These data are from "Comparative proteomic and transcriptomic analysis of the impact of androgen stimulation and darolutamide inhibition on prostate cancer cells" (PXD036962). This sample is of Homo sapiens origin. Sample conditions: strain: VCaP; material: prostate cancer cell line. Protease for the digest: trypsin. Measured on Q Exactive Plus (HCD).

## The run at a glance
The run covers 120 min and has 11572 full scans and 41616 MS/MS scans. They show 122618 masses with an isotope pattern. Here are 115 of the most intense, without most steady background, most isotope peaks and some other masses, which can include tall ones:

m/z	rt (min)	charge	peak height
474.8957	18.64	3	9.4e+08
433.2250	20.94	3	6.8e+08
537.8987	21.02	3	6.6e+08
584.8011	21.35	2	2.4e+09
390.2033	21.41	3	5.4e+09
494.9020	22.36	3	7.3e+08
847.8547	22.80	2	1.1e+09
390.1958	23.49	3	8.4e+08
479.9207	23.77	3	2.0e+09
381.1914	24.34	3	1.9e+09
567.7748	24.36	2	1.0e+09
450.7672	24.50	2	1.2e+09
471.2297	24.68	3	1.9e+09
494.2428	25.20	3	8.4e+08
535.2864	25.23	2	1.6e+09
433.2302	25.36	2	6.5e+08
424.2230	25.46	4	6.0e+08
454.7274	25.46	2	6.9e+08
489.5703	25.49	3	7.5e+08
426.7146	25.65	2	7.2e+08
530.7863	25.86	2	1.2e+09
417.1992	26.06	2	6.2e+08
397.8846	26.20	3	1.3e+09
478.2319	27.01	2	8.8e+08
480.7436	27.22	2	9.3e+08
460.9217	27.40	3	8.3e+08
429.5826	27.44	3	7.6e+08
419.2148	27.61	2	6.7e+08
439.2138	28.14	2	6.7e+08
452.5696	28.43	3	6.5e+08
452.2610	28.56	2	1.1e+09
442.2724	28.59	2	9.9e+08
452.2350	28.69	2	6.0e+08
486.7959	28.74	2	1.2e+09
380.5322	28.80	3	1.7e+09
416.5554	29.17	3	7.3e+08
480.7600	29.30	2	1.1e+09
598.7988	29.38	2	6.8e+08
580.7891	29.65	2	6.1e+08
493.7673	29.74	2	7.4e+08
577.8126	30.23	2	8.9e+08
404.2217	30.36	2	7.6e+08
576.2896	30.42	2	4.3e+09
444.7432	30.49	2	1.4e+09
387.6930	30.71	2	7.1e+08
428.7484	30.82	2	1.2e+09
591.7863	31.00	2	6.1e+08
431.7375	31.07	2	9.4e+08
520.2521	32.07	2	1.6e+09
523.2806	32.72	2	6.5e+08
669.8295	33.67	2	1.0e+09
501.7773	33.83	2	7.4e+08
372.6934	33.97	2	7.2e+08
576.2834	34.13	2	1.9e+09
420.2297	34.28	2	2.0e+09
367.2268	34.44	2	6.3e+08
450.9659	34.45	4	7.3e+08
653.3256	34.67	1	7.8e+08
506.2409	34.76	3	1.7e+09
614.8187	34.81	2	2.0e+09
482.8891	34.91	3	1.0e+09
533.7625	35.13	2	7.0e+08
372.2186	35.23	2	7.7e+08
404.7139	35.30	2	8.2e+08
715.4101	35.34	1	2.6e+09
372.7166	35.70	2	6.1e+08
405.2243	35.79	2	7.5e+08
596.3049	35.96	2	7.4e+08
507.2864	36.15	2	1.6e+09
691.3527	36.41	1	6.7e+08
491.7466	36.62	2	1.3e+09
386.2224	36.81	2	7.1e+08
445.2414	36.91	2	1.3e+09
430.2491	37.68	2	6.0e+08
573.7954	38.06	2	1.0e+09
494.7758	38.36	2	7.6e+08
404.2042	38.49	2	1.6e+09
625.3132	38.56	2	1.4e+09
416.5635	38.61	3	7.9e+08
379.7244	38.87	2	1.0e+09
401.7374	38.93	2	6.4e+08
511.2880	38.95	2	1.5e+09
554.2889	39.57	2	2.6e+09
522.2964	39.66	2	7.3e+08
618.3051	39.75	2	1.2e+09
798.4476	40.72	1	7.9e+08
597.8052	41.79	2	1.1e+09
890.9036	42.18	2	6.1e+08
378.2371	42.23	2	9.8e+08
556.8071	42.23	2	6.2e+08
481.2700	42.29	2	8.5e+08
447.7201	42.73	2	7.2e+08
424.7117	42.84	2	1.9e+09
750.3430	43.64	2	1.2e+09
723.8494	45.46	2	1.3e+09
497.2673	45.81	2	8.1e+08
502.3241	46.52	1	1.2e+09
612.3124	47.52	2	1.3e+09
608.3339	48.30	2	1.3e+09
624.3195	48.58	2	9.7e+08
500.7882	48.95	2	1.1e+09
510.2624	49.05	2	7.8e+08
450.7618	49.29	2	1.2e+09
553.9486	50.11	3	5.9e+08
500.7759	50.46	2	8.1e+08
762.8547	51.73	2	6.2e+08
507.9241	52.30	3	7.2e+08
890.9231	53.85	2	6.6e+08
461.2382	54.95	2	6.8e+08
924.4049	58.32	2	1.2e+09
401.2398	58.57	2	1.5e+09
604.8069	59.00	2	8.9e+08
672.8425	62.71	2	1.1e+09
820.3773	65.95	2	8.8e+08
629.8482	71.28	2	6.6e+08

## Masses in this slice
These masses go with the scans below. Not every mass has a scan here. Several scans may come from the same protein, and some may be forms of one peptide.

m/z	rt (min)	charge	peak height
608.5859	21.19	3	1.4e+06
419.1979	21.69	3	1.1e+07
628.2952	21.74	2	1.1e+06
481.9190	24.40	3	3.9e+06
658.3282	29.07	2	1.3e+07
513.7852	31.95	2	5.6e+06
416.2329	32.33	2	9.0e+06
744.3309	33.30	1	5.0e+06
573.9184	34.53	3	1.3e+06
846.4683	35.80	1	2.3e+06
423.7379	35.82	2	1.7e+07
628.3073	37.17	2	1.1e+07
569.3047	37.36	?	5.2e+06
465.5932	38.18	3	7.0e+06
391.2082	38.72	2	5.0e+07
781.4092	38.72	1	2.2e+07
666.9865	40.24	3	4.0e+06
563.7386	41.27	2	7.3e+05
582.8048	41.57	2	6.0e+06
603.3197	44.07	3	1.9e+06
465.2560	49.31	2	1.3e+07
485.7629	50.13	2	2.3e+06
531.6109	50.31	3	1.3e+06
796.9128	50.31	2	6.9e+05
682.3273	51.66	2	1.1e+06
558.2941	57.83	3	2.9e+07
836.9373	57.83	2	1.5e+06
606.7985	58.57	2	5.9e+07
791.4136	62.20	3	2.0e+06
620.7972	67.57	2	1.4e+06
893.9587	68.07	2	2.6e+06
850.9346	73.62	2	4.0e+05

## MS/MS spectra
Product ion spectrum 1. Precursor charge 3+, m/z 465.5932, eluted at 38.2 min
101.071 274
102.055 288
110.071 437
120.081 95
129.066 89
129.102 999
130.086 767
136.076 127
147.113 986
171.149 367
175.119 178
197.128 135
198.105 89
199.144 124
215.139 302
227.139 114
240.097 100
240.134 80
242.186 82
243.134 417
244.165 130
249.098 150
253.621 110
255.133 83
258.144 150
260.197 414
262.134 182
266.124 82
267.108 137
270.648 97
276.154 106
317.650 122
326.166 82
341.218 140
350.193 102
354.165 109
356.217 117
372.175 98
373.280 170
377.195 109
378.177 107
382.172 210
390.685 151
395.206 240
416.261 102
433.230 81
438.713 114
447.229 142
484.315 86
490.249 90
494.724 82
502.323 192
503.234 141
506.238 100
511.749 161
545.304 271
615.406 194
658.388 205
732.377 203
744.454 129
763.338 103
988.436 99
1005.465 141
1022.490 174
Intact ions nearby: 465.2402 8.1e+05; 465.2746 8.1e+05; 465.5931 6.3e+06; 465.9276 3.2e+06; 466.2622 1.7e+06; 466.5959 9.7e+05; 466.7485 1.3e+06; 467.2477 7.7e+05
ID: KEHQQELEILK 0.99
Identified fragments: 129.10 y1-18; 147.11 y1; 130.09 y1-17; 110.07 Imm-H; 243.13 int(EL); 260.20 y2; 215.14 int(EL-28); 102.06 Imm-E; 101.07 Imm-Q; 395.21 b3; 382.17 b6-17(2+); 615.41 y5; 502.32 y4; 262.13 b4(2+); 1022.49 b8; 373.28 y3; 511.75 b8(2+); 390.69 b6(2+); 258.14 b2; 249.10 int(EH-18); 447.23 b7(2+); 503.23 b8-17(2+); 1005.47 b8-17; 267.11 int(EH); 744.45 y6; 317.65 b5-17(2+); 356.22 int(LEI); 438.71 b7-17(2+); 253.62 b4-17(2+); 354.17 int(ELE-18); 377.20 b3-18; 378.18 b3-17; 763.34 b6-17; 506.24 b4-17; 372.18 int(ELE); 198.11 b3(2+); 484.32 y4-18; 266.12 int(HQ); 242.19 y2-18; 326.17 b5(2+); 240.13 b2-18

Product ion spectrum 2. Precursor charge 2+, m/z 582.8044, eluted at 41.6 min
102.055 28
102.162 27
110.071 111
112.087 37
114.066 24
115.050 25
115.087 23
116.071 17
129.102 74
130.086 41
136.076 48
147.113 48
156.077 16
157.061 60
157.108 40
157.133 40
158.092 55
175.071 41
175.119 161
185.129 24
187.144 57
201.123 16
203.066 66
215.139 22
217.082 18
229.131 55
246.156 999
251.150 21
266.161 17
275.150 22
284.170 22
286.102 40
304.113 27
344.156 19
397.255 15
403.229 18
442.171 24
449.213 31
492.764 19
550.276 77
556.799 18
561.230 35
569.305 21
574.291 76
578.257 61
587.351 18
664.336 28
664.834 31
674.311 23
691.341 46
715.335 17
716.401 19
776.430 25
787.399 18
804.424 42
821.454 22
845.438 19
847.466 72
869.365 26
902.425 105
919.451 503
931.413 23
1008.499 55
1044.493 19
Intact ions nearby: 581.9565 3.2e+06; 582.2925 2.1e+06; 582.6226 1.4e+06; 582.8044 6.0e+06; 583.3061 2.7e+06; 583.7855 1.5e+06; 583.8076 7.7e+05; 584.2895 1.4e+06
ID: RYEEILDAR 0.99
Identified fragments: 246.16 y2; 919.45 b7; 175.12 y1; 902.43 b7-17; 574.29 parent-17(2+); 578.26 b4; 229.13 y2-17; 1008.50 y8; 158.09 y1-17; 136.08 Imm-Y; 691.34 b5; 804.42 b6; 157.11 y1-18; 112.09 Imm-R-17; 561.23 b4-17; 449.21 b3; 102.06 Imm-E; 776.43 a6; 674.31 b5-17; 845.44 y7; 344.16 y3-17; 587.35 y5; 787.40 b6-17

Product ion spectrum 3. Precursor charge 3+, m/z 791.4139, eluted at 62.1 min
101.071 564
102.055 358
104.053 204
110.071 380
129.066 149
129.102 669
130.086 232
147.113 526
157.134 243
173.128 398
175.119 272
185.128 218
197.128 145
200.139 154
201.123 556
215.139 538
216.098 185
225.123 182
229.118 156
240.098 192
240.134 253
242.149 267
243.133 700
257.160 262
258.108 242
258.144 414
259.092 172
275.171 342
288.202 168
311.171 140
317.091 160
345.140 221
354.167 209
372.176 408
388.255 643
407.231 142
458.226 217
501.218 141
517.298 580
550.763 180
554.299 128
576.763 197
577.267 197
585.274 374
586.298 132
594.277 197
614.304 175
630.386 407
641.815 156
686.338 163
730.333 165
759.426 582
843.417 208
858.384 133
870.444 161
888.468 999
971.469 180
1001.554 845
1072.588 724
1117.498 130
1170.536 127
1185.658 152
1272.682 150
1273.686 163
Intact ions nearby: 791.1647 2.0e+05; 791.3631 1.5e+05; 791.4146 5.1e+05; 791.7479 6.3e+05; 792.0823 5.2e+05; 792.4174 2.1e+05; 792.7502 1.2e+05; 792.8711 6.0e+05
ID: ISQEKEQQESLALEELELQK 0.99
Identified fragments: 888.47 y7; 1001.55 y8; 1072.59 y9; 243.13 int(LE); 129.10 y1-18; 388.26 y3; 759.43 y6; 517.30 y4; 101.07 Imm-Q; 201.12 b2; 215.14 int(LE-28); 147.11 y1; 258.14 y2-17; 372.18 int(LEE); 630.39 y5; 173.13 a2; 585.27 b10-18(2+); 102.06 Imm-E; 275.17 y2; 242.15 int(LQ); 257.16 y2-18; 157.13 int(LA-28); 258.11 int(QE); 130.09 y1-17; 345.14 int(SQE); 185.13 int(LA); 458.23 b4; 354.17 int(LEE-18); 843.42 b7; 594.28 b10(2+); 240.10 int(QE-18); 216.10 int(SQ); 225.12 int(LE-18); 550.76 b9(2+); 971.47 b8; 259.09 int(EE); 1273.69 y11 M+1; 686.34 b12(2+); 870.44 y7-18; 641.82 b11-18(2+); 1185.66 y10; 1272.68 y11; 501.22 int(EELE); 311.17 b3-18; 1170.54 b10-17

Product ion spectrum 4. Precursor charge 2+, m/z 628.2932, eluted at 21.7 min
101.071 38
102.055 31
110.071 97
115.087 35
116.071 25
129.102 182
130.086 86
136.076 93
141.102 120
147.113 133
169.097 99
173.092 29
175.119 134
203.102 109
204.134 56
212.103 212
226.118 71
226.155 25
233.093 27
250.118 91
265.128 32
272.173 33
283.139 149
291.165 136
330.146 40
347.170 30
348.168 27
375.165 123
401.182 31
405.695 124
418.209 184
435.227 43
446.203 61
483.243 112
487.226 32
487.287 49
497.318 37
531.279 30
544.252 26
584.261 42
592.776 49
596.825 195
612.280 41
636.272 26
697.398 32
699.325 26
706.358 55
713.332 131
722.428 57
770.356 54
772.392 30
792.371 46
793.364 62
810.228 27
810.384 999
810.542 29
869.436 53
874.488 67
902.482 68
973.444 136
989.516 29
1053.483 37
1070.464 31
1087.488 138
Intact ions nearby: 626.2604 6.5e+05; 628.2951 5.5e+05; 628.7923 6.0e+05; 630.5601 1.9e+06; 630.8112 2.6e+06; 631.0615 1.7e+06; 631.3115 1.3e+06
ID: APNYPTEGNHR 0.99
Identified fragments: 810.38 y7; 212.10 int(PN); 418.21 a4; 283.14 b3; 1087.49 y9; 973.44 y8; 175.12 y1; 713.33 y6; 405.70 y7(2+); 375.17 int(PNY); 141.10 a2; 483.24 y4; 169.10 b2; 110.07 Imm-H; 136.08 Imm-Y; 793.36 y7-17; 446.20 b4; 592.78 y10(2+); 792.37 y7-18; 584.26 y10-17(2+); 612.28 y5; 487.23 y8(2+); 265.13 b3-18; 1070.46 y9-17; 102.06 Imm-E; 348.17 y6-18(2+); 544.25 y9(2+); 636.27 int(PTEGNH)

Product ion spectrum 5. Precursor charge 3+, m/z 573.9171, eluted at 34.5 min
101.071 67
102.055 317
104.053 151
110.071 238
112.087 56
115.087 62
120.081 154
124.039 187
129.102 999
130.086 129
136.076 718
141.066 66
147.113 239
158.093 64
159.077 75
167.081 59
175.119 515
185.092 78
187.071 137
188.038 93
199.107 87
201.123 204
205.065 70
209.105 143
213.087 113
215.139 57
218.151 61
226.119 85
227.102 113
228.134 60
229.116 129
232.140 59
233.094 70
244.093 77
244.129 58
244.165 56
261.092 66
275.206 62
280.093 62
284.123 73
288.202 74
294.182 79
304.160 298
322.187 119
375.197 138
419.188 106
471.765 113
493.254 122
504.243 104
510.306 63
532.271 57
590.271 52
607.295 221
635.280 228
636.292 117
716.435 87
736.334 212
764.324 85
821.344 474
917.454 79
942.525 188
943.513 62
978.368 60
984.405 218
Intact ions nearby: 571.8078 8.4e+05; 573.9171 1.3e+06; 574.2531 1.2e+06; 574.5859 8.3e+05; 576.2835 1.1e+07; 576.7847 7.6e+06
ID: HAIGNNEYGEMEAER 0.99
Identified fragments: 136.08 Imm-Y; 175.12 y1; 821.34 y7; 102.06 Imm-E; 304.16 y2; 110.07 Imm-H; 635.28 y5; 607.30 b6; 984.41 y8; 736.33 b7; 104.05 Imm-M; 209.11 b2; 375.20 y3; 187.07 int(GE); 493.25 b5; 322.19 b3; 504.24 y4; 764.32 y6; 244.09 int(NE); 159.08 int(GE-28); 233.09 int(EM-28); 261.09 int(EM); 158.09 y1-17; 112.09 Imm-R-17; 590.27 b6-17

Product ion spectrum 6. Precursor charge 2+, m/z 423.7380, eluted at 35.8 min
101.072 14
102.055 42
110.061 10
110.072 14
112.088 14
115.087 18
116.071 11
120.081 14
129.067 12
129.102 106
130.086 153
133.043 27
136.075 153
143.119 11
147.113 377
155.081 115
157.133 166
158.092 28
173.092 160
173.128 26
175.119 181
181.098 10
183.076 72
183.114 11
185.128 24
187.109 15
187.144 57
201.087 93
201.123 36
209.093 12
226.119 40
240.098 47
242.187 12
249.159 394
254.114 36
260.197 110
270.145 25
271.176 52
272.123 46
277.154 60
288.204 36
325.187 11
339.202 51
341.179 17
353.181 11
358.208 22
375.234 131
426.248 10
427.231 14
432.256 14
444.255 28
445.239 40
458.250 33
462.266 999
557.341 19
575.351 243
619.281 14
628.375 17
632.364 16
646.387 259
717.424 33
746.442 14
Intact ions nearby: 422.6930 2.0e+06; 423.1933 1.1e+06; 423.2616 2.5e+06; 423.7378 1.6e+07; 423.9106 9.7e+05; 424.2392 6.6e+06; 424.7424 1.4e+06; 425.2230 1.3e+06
ID: EAAISSLR 0.99
Identified fragments: 462.27 y4; 646.39 y6; 575.35 y5; 175.12 y1; 157.13 int(AI-28); 173.09 a2; 375.23 y3; 201.09 b2; 183.08 b2-18; 271.18 y2-17; 272.12 b3; 102.06 a1; 445.24 y4-17; 288.20 y2; 201.12 int(IS); 254.11 b3-18; 717.42 y7; 158.09 y1-17; 444.26 y4-18; 173.13 int(IS-28); 185.13 int(AI); 358.21 y3-17; 557.34 y5-18; 628.38 y6-18; 112.09 Imm-R-17; 183.11 int(IS-18)

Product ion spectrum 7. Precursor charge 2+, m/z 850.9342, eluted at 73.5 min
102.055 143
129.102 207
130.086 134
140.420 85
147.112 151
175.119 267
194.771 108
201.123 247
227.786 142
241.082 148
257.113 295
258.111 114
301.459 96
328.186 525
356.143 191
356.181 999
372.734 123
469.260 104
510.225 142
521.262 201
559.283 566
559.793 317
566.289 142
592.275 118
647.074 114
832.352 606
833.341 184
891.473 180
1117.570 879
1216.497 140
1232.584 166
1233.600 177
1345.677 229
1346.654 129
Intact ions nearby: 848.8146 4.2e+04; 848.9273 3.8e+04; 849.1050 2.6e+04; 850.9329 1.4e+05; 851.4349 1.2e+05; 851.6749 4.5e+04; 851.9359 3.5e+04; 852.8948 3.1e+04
ID: (fo)-IDVLDPEELKSESAK 0.85; alternatively none of these 0.15
Identified fragments: 356.18 b3; 1117.57 y10; 559.28 y10(2+); 328.19 a3; 257.11 b2; 201.12 y2-17; 1345.68 y12; 129.10 y1-18; 521.26 y5; 356.14 int(PEE); 891.47 y8; 1232.58 y11; 147.11 y1; 102.06 Imm-E; 566.29 b5-18; 130.09 y1-17; 469.26 b4

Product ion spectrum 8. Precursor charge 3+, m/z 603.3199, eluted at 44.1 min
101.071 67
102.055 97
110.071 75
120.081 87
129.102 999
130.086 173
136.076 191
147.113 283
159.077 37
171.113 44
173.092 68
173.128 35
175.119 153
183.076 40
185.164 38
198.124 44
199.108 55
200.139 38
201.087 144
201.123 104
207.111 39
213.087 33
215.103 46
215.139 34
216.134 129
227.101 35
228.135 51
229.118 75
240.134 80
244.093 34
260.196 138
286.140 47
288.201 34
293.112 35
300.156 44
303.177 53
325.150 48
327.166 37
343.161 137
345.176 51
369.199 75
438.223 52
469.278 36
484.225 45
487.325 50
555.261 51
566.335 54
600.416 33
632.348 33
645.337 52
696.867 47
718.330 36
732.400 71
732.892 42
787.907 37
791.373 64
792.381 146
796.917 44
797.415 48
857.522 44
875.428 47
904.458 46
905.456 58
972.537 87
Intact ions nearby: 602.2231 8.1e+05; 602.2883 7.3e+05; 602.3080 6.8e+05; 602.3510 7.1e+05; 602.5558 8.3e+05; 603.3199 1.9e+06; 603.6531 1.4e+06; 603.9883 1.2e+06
ID: SKEAYEKDEQINLLK 0.99
Identified fragments: 129.10 y1-18; 147.11 y1; 136.08 Imm-Y; 130.09 y1-17; 260.20 y2; 216.13 b2; 102.06 Imm-E; 972.54 y8; 732.40 y12(2+); 173.09 b3(2+); 101.07 Imm-Q; 199.11 b2-17; 345.18 b3; 487.33 y4; 797.42 y13(2+) M+1; 696.87 y11(2+); 198.12 b2-18; 857.52 y7; 796.92 y13(2+); 327.17 b3-18; 787.91 y13-18(2+); 469.28 int(QINL); 718.33 b12(2+); 600.42 y5

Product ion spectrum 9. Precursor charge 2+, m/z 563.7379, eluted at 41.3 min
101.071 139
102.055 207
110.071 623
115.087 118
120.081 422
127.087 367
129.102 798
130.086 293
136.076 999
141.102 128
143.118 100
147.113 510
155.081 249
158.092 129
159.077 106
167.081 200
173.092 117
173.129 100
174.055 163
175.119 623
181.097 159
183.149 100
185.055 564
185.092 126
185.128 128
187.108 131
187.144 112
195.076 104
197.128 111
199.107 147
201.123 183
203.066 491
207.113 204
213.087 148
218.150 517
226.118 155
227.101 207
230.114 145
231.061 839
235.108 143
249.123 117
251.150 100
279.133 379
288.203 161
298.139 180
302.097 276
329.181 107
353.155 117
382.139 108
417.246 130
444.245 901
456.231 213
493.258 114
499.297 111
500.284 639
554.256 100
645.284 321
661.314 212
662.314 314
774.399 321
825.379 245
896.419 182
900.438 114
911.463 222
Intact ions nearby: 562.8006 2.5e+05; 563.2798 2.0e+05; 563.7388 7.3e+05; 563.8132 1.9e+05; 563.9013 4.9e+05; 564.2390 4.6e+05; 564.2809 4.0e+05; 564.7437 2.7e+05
ID: DDAYW(diox)PEAK 0.90
Identified fragments: 136.08 Imm-Y; 444.25 y4; 231.06 b2; 129.10 y1-18; 218.15 y2; 147.11 y1; 203.07 a2; 645.28 y5-17; 662.31 y5; 130.09 y1-17; 302.10 b3; 825.38 y6; 102.06 Imm-E; 201.12 y2-17; 896.42 y7; 298.14 int(PEA); 329.18 y3-18

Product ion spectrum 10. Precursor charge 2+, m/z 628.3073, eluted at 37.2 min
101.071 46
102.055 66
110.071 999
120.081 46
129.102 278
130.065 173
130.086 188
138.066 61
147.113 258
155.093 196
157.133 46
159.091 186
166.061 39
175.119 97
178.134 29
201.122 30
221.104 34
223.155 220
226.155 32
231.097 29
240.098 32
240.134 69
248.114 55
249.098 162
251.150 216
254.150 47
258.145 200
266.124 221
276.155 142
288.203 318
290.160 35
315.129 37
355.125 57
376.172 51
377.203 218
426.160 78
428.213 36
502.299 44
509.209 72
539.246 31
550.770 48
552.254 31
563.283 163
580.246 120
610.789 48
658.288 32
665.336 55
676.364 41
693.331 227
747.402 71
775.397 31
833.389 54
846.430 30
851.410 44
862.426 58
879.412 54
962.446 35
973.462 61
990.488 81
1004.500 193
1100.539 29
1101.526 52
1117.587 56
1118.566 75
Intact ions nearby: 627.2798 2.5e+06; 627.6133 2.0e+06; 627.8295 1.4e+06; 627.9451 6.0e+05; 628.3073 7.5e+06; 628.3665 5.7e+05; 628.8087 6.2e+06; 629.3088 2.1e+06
ID: HQQDALWTEK 0.99
Identified fragments: 110.07 Imm-H; 129.10 y1-18; 147.11 y1; 693.33 b6; 266.12 b2; 377.20 y3; 258.15 y2-18; 130.09 y1-17; 159.09 Imm-W; 563.28 y4; 249.10 b2-17; 276.16 y2; 580.25 b5; 990.49 y8; 509.21 b4; 747.40 y6; 102.06 Imm-E; 973.46 y8-17; 862.43 y7; 665.34 a6; 248.11 b2-18; 879.41 b7; 1101.53 y9-17; 376.17 b3-18; 550.77 y9-18(2+); 101.07 Imm-Q; 851.41 a7; 676.36 y5; 315.13 int(QDA); 428.21 int(QDAL); 962.45 b8-18; 552.25 a5; 1100.54 y9-18; 231.10 int(TE)

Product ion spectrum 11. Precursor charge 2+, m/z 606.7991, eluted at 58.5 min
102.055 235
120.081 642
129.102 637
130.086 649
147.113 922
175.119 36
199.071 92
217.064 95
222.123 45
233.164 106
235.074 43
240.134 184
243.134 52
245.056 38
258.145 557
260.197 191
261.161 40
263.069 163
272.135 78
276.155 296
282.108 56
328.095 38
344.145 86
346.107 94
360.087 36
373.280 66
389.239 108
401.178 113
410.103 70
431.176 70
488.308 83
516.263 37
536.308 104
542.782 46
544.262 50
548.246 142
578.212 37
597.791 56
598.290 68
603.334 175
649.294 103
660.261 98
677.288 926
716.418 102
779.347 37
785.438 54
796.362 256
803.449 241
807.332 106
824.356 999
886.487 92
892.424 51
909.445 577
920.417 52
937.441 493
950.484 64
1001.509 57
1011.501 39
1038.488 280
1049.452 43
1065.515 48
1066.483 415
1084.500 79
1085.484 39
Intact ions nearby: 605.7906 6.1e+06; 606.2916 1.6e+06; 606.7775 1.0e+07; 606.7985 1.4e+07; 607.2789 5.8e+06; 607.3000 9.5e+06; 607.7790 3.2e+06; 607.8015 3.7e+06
ID: RDEFEFLEK 0.99
Identified fragments: 824.36 b6; 677.29 b5; 147.11 y1; 130.09 y1-17; 120.08 Imm-F; 129.10 y1-18; 909.45 a7; 258.15 y2-18; 937.44 b7; 1066.48 b8; 276.16 y2; 1038.49 a8; 796.36 a6; 102.06 Imm-E; 548.25 b4; 401.18 b3; 389.24 y3; 233.16 int(FL-28); 807.33 b6-17; 536.31 y4; 649.29 a5; 660.26 b5-17; 272.14 b2; 598.29 parent-17(2+); 597.79 parent-18(2+); 243.13 int(LE); 920.42 b7-17; 1049.45 b8-17; 261.16 int(FL)

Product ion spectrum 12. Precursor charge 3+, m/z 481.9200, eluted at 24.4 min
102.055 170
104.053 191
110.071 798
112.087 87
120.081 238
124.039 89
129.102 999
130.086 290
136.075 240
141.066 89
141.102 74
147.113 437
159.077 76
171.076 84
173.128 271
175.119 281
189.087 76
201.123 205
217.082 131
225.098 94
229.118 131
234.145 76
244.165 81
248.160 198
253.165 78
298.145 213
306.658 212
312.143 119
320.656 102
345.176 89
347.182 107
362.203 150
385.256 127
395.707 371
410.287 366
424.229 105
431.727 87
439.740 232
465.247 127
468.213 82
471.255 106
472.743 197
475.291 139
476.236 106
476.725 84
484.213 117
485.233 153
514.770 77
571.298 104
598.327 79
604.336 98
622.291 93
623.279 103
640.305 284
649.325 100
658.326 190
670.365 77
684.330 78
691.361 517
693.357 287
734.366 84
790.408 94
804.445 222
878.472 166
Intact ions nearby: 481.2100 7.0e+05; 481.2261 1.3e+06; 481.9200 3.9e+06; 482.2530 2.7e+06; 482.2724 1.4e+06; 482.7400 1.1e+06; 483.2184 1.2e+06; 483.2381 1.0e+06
ID: KGTESHLSELNTK 0.99
Identified fragments: 129.10 y1-18; 110.07 Imm-H; 691.36 y6; 147.11 y1; 130.09 y1-17; 640.31 b6; 804.45 y7; 248.16 y2; 658.33 y12(2+); 102.06 Imm-E; 485.23 b9(2+); 362.20 y3; 475.29 y4; 312.14 b6-17(2+); 471.26 y8(2+); 623.28 b6-17; 320.66 b6(2+); 649.33 b12(2+); 622.29 b6-18; 345.18 y3-17; 476.73 b9-17(2+); 514.77 y9(2+)

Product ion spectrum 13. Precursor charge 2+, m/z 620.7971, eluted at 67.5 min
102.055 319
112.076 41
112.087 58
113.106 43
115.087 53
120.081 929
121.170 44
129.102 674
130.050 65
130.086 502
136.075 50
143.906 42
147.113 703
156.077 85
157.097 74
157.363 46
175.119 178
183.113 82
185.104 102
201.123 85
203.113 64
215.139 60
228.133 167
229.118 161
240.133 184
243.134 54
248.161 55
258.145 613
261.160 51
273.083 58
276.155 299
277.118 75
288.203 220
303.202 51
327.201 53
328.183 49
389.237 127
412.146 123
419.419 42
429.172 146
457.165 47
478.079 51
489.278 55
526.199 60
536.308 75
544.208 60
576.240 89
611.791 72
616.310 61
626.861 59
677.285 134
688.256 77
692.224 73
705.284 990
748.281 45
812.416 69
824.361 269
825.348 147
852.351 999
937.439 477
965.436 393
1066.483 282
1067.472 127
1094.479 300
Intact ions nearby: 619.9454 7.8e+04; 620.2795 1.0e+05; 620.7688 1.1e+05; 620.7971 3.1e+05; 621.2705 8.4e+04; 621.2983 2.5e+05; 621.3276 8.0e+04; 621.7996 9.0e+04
Compared with scan 11, this peptide measures about 28.00 Da heavier. Recurring here: scan 11's y1, y2, y3 and y4. Shifted by that mass: scan 11's b3 to 429.17, b4 to 576.24, b5 to 705.28, b6 to 852.35, b7 to 965.44.
ID: (fo)-RDEFEFLEK 0.85; alternatively none of these 0.15
Identified fragments: 852.35 b6; 705.28 b5; 120.08 Imm-F; 147.11 y1; 129.10 y1-18; 258.15 y2-18; 130.09 y1-17; 937.44 a7; 965.44 b7; 102.06 Imm-E; 1094.48 b8; 276.16 y2; 1066.48 a8; 824.36 a6; 429.17 b3; 677.29 a5; 389.24 y3; 412.15 b3-17; 185.10 b1; 576.24 b4; 688.26 b5-17; 536.31 y4; 277.12 int(EF); 611.79 parent-18(2+); 812.42 y6; 215.14 int(LE-28); 112.09 Imm-R-17; 243.13 int(LE); 261.16 int(FL)

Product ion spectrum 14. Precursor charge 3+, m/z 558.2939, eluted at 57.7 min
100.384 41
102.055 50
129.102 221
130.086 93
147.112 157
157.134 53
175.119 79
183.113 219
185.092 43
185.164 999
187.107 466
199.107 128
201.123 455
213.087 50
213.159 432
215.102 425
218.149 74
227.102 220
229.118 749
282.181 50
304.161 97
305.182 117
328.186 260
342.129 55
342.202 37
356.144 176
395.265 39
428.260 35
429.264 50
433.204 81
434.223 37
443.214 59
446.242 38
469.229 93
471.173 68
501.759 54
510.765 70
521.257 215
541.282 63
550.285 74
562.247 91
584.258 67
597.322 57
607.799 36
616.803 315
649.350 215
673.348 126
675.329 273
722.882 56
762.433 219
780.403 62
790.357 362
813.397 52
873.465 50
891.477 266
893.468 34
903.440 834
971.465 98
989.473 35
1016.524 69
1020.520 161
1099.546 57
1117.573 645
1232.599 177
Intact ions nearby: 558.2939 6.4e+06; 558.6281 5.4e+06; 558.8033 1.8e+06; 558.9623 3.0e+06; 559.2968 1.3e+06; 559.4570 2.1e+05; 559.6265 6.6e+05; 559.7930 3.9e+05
Compared with scan 7, this peptide measures about 27.99 Da lighter. Recurring here: scan 7's y1, y5, y8, y10 and y11. Shifted by that mass: that scan's b2 to 229.12, b3 to 328.19.
ID: IDVLDPEELKSESAK 0.99
Identified fragments: 185.16 int(VL-28); 229.12 b2; 1117.57 y10; 187.11 int(DV-28); 201.12 a2; 213.16 int(VL); 215.10 int(DV); 616.80 y11(2+); 891.48 y8; 328.19 b3; 129.10 y1-18; 227.10 int(PE); 762.43 y7; 521.26 y5; 649.35 y6; 1232.60 y11; 356.14 int(PEE); 1020.52 y9; 147.11 y1; 199.11 int(PE-28); 673.35 y12(2+); 305.18 y3; 130.09 y1-17; 469.23 int(PEEL); 550.29 y10-18(2+); 218.15 y2; 510.77 y9(2+); 471.17 int(DPEE); 443.21 int(DVLD); 597.32 int(PEELK); 722.88 y13(2+); 342.13 int(DPE); 501.76 y9-18(2+); 102.06 Imm-E; 213.09 int(DP); 873.47 y8-18; 185.09 int(DP-28); 446.24 y8(2+); 434.22 y4; 607.80 y11-18(2+)

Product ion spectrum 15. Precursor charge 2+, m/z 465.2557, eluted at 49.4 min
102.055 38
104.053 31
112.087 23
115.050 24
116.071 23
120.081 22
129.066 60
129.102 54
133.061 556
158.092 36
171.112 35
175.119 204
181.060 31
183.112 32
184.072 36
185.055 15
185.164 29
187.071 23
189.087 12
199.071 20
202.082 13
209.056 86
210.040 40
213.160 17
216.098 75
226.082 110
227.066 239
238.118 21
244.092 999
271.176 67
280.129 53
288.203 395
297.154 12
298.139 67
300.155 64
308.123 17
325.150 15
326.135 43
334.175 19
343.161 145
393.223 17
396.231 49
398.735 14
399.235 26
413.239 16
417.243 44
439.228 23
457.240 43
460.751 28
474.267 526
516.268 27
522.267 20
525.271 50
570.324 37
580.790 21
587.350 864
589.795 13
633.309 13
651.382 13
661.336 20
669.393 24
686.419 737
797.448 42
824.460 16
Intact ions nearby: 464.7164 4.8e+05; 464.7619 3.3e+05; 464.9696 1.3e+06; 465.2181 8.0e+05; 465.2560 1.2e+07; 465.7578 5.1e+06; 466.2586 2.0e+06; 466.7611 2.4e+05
ID: DQVLGELR 0.99
Identified fragments: 244.09 b2; 587.35 y5; 686.42 y6; 474.27 y4; 288.20 y2; 227.07 b2-17; 175.12 y1; 343.16 b3; 226.08 b2-18; 216.10 a2; 271.18 y2-17; 300.16 int(LGE); 417.24 y3; 457.24 y4-17; 326.14 b3-17; 797.45 y7-17; 102.06 Imm-E; 570.32 y5-17; 158.09 y1-17; 171.11 int(LG); 185.16 int(VL-28); 399.24 y3-18; 669.39 y6-17; 112.09 Imm-R-17; 187.07 int(GE); 213.16 int(VL); 413.24 int(LGEL); 325.15 b3-18; 398.74 y7-18(2+)

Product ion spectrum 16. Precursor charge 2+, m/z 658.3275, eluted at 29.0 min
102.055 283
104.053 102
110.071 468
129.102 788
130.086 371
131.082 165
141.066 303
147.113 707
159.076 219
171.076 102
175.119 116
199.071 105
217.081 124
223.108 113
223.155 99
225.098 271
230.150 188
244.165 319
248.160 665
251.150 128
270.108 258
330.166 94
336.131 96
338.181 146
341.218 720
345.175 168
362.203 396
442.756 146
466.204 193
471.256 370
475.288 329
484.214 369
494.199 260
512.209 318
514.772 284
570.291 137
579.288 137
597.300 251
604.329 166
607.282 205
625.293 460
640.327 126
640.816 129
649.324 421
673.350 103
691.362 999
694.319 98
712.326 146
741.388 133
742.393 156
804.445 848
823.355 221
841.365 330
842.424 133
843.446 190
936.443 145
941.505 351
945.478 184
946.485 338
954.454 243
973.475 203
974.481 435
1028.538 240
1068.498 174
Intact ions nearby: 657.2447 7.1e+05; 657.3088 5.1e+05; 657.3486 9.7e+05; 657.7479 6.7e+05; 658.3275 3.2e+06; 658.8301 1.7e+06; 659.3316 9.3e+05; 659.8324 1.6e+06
Compared with scan 12, the neutral mass is about 128.10 Da lighter. The peaks in common include scan 12's y1, y2, y3, y4, y6, y7, y8(2+) and y9(2+). Moved by the same mass: scan 12's b6 to 512.21 (b5 here).
ID: GTESHLSELNTK 0.99
Identified fragments: 691.36 y6; 804.45 y7; 129.10 y1-18; 147.11 y1; 248.16 y2; 110.07 Imm-H; 625.29 b6; 649.32 parent-18(2+); 362.20 y3; 130.09 y1-17; 471.26 y8(2+); 484.21 a5; 941.51 y8; 841.37 b8; 475.29 y4; 512.21 b5; 141.07 b2-18; 514.77 y9(2+); 102.06 Imm-E; 225.10 int(SH); 494.20 b5-18; 270.11 b3-18; 597.30 a6; 954.45 b9; 1028.54 y9; 823.36 b8-18; 159.08 b2; 607.28 b6-18; 230.15 y2-18; 1068.50 b10; 345.18 y3-17; 604.33 y5; 131.08 a2; 712.33 b7; 338.18 int(SHL); 936.44 b9-18; 579.29 y10(2+); 570.29 y10-18(2+); 251.15 int(HL); 217.08 int(ES); 199.07 int(ES-18); 673.35 y6-18; 223.16 int(HL-28); 694.32 b7-18; 330.17 int(LSE)

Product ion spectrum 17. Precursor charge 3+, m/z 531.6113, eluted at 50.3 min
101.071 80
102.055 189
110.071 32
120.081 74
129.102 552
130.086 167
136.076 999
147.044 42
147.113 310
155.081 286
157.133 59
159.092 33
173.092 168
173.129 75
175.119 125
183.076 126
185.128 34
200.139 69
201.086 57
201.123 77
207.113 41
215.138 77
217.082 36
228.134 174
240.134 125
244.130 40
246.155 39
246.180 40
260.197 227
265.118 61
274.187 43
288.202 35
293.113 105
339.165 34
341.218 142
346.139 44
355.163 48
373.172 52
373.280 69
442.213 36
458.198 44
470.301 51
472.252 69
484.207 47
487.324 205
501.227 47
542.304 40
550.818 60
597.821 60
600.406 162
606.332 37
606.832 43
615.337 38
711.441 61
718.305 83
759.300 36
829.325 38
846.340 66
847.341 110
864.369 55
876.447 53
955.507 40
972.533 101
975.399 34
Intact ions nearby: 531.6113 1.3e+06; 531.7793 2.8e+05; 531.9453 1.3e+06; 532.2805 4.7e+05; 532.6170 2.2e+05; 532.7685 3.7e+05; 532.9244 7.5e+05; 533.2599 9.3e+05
Against scan 8, the neutral mass is about 215.13 Da lighter. Shared peaks include that scan's y1, y2, y4, y5 and y8.
ID: EAYEKDEQINLLK 0.99
Identified fragments: 136.08 Imm-Y; 129.10 y1-18; 147.11 y1; 260.20 y2; 487.32 y4; 102.06 a1; 228.13 int(IN); 173.09 a2; 130.09 y1-17; 600.41 y5; 341.22 int(INL); 183.08 b2-18; 847.34 b7-18; 293.11 int(YE); 972.53 y8; 718.31 b6-18; 101.07 Imm-Q; 200.14 int(IN-28); 373.28 y3; 711.44 y6-17; 265.12 int(YE-28); 550.82 y9(2+); 201.09 b2; 373.17 int(EKD); 470.30 y4-17; 355.16 int(EKD-18); 501.23 int(KDEQ); 346.14 b3-18; 606.83 y10-18(2+) M+1; 244.13 int(KD); 955.51 y8-17; 542.30 y9-17(2+); 615.34 y10(2+); 606.33 y10-18(2+); 975.40 b8-18

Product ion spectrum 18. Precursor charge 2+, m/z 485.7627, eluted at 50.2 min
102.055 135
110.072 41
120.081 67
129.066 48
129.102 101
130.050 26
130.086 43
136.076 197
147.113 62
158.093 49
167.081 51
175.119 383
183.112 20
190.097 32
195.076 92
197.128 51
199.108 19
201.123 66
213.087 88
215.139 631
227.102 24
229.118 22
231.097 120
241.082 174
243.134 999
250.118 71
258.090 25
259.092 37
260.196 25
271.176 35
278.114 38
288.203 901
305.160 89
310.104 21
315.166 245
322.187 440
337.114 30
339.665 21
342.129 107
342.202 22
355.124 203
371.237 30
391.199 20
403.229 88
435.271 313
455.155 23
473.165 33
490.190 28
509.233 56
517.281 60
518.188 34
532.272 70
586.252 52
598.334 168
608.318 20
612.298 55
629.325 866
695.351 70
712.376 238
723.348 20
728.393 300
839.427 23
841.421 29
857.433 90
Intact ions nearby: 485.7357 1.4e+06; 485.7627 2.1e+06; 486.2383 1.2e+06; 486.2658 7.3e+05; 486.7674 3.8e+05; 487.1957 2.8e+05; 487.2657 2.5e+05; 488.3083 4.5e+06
ID: LEVPEDIR 0.99
Identified fragments: 243.13 b2; 288.20 y2; 629.33 y5; 215.14 a2; 175.12 y1; 728.39 y6; 315.17 y5(2+); 102.06 Imm-E; 342.13 int(PED); 857.43 y7; 403.23 y3; 532.27 y4; 201.12 int(EV-28); 612.30 y5-17; 197.13 int(VP); 158.09 y1-17; 271.18 y2-17; 227.10 int(PE); 839.43 y7-18; 342.20 b3; 229.12 int(EV); 199.11 int(PE-28)
Further peaks fit a co-eluting peptide: EENYIFR/2 at m/z 485.74, with 259.09 b2; 322.19 y2; 435.27 y3; 598.33 y4; 712.38 y5; 841.42 y6

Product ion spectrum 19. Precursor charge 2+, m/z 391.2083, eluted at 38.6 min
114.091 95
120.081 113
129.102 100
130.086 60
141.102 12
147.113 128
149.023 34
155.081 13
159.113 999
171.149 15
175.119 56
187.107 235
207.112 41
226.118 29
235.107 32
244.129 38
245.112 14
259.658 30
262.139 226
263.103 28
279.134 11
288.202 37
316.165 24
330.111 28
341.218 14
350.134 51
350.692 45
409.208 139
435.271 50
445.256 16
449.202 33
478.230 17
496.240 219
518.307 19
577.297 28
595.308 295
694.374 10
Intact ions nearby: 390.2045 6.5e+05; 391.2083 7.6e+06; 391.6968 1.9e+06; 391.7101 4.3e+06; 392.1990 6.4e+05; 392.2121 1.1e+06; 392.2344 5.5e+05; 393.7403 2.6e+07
ID: SVVSFDK 0.99
Identified fragments: 159.11 a2; 595.31 y5; 187.11 b2; 262.14 y2; 496.24 y4; 409.21 y3; 147.11 y1; 120.08 Imm-F; 129.10 y1-18; 130.09 y1-17; 350.13 int(SFD); 207.11 int(SF-28); 244.13 y2-18; 449.20 int(VSFD); 235.11 int(SF); 577.30 y5-18; 263.10 int(FD); 478.23 y4-18; 245.11 y2-17; 694.37 y6

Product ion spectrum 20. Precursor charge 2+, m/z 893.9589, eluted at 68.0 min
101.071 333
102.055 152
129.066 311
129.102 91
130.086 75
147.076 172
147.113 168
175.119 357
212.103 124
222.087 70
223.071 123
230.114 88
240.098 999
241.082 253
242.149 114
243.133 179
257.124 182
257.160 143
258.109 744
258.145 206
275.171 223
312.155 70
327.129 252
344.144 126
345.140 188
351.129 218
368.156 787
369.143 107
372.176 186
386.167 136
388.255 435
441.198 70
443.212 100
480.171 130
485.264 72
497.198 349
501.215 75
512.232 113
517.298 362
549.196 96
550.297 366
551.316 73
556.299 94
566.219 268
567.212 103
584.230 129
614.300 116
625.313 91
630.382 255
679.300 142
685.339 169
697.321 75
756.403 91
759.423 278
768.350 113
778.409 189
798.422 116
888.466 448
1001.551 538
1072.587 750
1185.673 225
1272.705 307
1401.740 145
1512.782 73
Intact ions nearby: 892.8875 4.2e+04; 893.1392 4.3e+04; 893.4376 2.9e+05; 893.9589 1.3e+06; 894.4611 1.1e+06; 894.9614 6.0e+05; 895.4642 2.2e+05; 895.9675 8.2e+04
Relative to scan 3, the neutral mass is about 585.32 Da lighter. The peaks in common include that scan's y4, y5, y6, y7, y8, y9, y10 and y11.
ID: EQQESLALEELELQK 0.99
Identified fragments: 240.10 b2-18; 368.16 b3-18; 1072.59 y9; 258.11 b2; 1001.55 y8; 888.47 y7; 388.26 y3; 517.30 y4; 497.20 b4-18; 101.07 Imm-Q; 1272.71 y11; 759.42 y6; 630.38 y5; 241.08 b2-17; 327.13 int(QES-18); 1185.67 y10; 275.17 y2; 258.15 y2-17; 345.14 int(QES); 372.18 int(LEE); 257.12 int(QQ); 243.13 int(LE); 147.11 y1; 102.06 a1; 1401.74 y12; 257.16 y2-18; 386.17 b3; 584.23 b5-18; 242.15 int(LQ); 768.35 b7-18; 369.14 b3-17; 443.21 int(ALEE); 129.10 y1-18; 756.40 y13-18(2+); 230.11 a2; 130.09 y1-17; 697.32 b6-18; 1512.78 y13-17; 485.26 int(LEEL)

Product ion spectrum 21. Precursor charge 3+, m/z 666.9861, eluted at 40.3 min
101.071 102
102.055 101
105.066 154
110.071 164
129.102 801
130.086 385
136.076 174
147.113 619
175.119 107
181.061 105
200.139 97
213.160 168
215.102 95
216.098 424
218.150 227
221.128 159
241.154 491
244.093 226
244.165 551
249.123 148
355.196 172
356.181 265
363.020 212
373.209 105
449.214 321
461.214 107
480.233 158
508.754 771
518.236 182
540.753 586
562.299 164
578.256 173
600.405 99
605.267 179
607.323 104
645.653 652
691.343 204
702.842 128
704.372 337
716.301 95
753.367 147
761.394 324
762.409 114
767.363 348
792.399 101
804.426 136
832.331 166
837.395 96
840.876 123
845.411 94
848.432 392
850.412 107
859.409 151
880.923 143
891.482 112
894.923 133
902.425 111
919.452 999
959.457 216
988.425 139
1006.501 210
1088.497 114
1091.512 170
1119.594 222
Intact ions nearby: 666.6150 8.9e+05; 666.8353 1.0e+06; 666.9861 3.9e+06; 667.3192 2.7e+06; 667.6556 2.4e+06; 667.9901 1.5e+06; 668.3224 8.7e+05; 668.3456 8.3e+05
Against scan 2, this peptide measures about 834.34 Da heavier. The peaks in common include that scan's b3, b4, b5, b6 and b7.
ID: RYEEILDAREEEM(ox)TAK 0.99
Identified fragments: 919.45 b7; 129.10 y1-18; 508.75 y9-64(2+); 645.65 parent-64(3+); 147.11 y1; 540.75 y9(2+); 130.09 y1-17; 767.36 b12(2+); 449.21 b3; 218.15 y2; 691.34 b5; 136.08 Imm-Y; 578.26 b4; 804.43 b6; 702.84 b11(2+); 840.88 b13(2+); 902.43 b7-17; 102.06 Imm-E; 200.14 y2-18

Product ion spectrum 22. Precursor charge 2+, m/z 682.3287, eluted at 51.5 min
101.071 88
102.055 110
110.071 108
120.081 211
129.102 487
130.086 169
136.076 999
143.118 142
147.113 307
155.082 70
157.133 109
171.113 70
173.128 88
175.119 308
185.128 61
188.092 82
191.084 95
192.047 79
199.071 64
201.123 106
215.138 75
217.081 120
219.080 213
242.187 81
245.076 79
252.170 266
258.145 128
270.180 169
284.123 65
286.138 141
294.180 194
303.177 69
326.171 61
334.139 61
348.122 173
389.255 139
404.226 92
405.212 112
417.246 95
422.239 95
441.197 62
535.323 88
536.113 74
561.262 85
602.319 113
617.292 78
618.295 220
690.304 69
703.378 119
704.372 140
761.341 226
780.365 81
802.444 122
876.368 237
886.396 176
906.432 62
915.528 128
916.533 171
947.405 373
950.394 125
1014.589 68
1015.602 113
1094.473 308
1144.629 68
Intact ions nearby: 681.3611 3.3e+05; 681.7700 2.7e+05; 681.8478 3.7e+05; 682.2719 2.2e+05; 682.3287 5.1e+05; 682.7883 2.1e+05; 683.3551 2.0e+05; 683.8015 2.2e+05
ID: none found

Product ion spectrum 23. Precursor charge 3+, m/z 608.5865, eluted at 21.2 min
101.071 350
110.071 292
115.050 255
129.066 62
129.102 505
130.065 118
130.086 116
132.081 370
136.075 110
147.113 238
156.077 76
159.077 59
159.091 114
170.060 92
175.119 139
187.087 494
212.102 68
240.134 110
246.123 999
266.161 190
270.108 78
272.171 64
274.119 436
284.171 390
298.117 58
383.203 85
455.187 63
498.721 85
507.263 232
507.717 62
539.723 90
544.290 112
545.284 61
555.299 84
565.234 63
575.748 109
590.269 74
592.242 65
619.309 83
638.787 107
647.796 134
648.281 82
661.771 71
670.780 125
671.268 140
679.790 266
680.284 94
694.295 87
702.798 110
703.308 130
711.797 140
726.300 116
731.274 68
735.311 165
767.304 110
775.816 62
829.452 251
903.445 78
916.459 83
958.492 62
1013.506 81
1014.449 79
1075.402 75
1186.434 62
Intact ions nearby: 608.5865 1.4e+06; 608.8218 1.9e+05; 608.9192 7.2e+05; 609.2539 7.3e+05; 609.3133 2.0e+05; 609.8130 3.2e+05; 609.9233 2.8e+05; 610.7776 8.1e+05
ID: SWQGTADGGM(ox)M(ox)DRDHK 0.90
Identified fragments: 246.12 a2; 129.10 y1-18; 274.12 b2; 284.17 y2; 101.07 Imm-Q; 110.07 Imm-H; 679.79 y13-64(2+); 147.11 y1; 266.16 y2-18; 711.80 y13(2+); 130.09 y1-17; 159.09 Imm-W; 767.30 y14-17(2+); 539.72 y9(2+); 555.30 y4; 775.82 y14(2+)

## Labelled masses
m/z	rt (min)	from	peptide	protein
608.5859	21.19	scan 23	SWQGTADGGM(ox)M(ox)DRDHK	SAFB
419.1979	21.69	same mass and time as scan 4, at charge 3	APNYPTEGNHR	NIF3L1
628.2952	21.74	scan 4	APNYPTEGNHR	NIF3L1
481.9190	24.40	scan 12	KGTESHLSELNTK	GOLGA4
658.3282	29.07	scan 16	GTESHLSELNTK	GOLGA4
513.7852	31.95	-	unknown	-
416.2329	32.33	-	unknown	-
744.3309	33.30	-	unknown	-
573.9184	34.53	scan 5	HAIGNNEYGEMEAER	PDP2
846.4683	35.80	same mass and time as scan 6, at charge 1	EAAISSLR	GOLGA4
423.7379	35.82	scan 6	EAAISSLR	GOLGA4
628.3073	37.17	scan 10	HQQDALWTEK	GOLGA4
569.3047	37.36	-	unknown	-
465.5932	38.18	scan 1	KEHQQELEILK	GOLGA4
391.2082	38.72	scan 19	SVVSFDK	SAFB
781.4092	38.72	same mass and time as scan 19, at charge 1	SVVSFDK	SAFB
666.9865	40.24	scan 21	RYEEILDAREEEM(ox)TAK	GOLGA4
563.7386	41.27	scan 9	DDAYW(diox)PEAK	SAFB
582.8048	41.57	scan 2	RYEEILDAR	GOLGA4
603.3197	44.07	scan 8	SKEAYEKDEQINLLK	GOLGA4
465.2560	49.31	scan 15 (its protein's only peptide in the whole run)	DQVLGELR	ZNHIT2 (rests on one peptide)
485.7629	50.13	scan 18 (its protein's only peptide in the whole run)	LEVPEDIR	ANAPC2 (rests on one peptide)
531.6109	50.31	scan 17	EAYEKDEQINLLK	GOLGA4
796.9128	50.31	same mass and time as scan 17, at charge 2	EAYEKDEQINLLK	GOLGA4
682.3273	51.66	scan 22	unknown	-
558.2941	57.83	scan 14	IDVLDPEELKSESAK	PBDC1
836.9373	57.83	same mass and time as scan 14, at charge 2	IDVLDPEELKSESAK	PBDC1
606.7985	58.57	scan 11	RDEFEFLEK	TRIM25
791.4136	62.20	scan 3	ISQEKEQQESLALEELELQK	GOLGA4
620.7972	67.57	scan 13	(fo)-RDEFEFLEK	TRIM25
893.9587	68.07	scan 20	EQQESLALEELELQK	GOLGA4
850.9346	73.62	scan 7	(fo)-IDVLDPEELKSESAK	PBDC1

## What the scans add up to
- Scans 1, 2, 3, 6, 8, 10, 12, 16, 17, 20 and 21: 11 peptides of Golgin subfamily A member 4 (GOLGA4, Q13439). These scans cover residues 525-544, 621-630, 1393-1400, 1471-1485, 1668-1680, 1958-1968 and 2058-2073 of its 2230 residues.
- Scans 9, 19 and 23: 3 peptides of Scaffold attachment factor B1 (SAFB, Q15424). These scans cover residues 601-607, 720-728 and 832-847 of its 915 residues.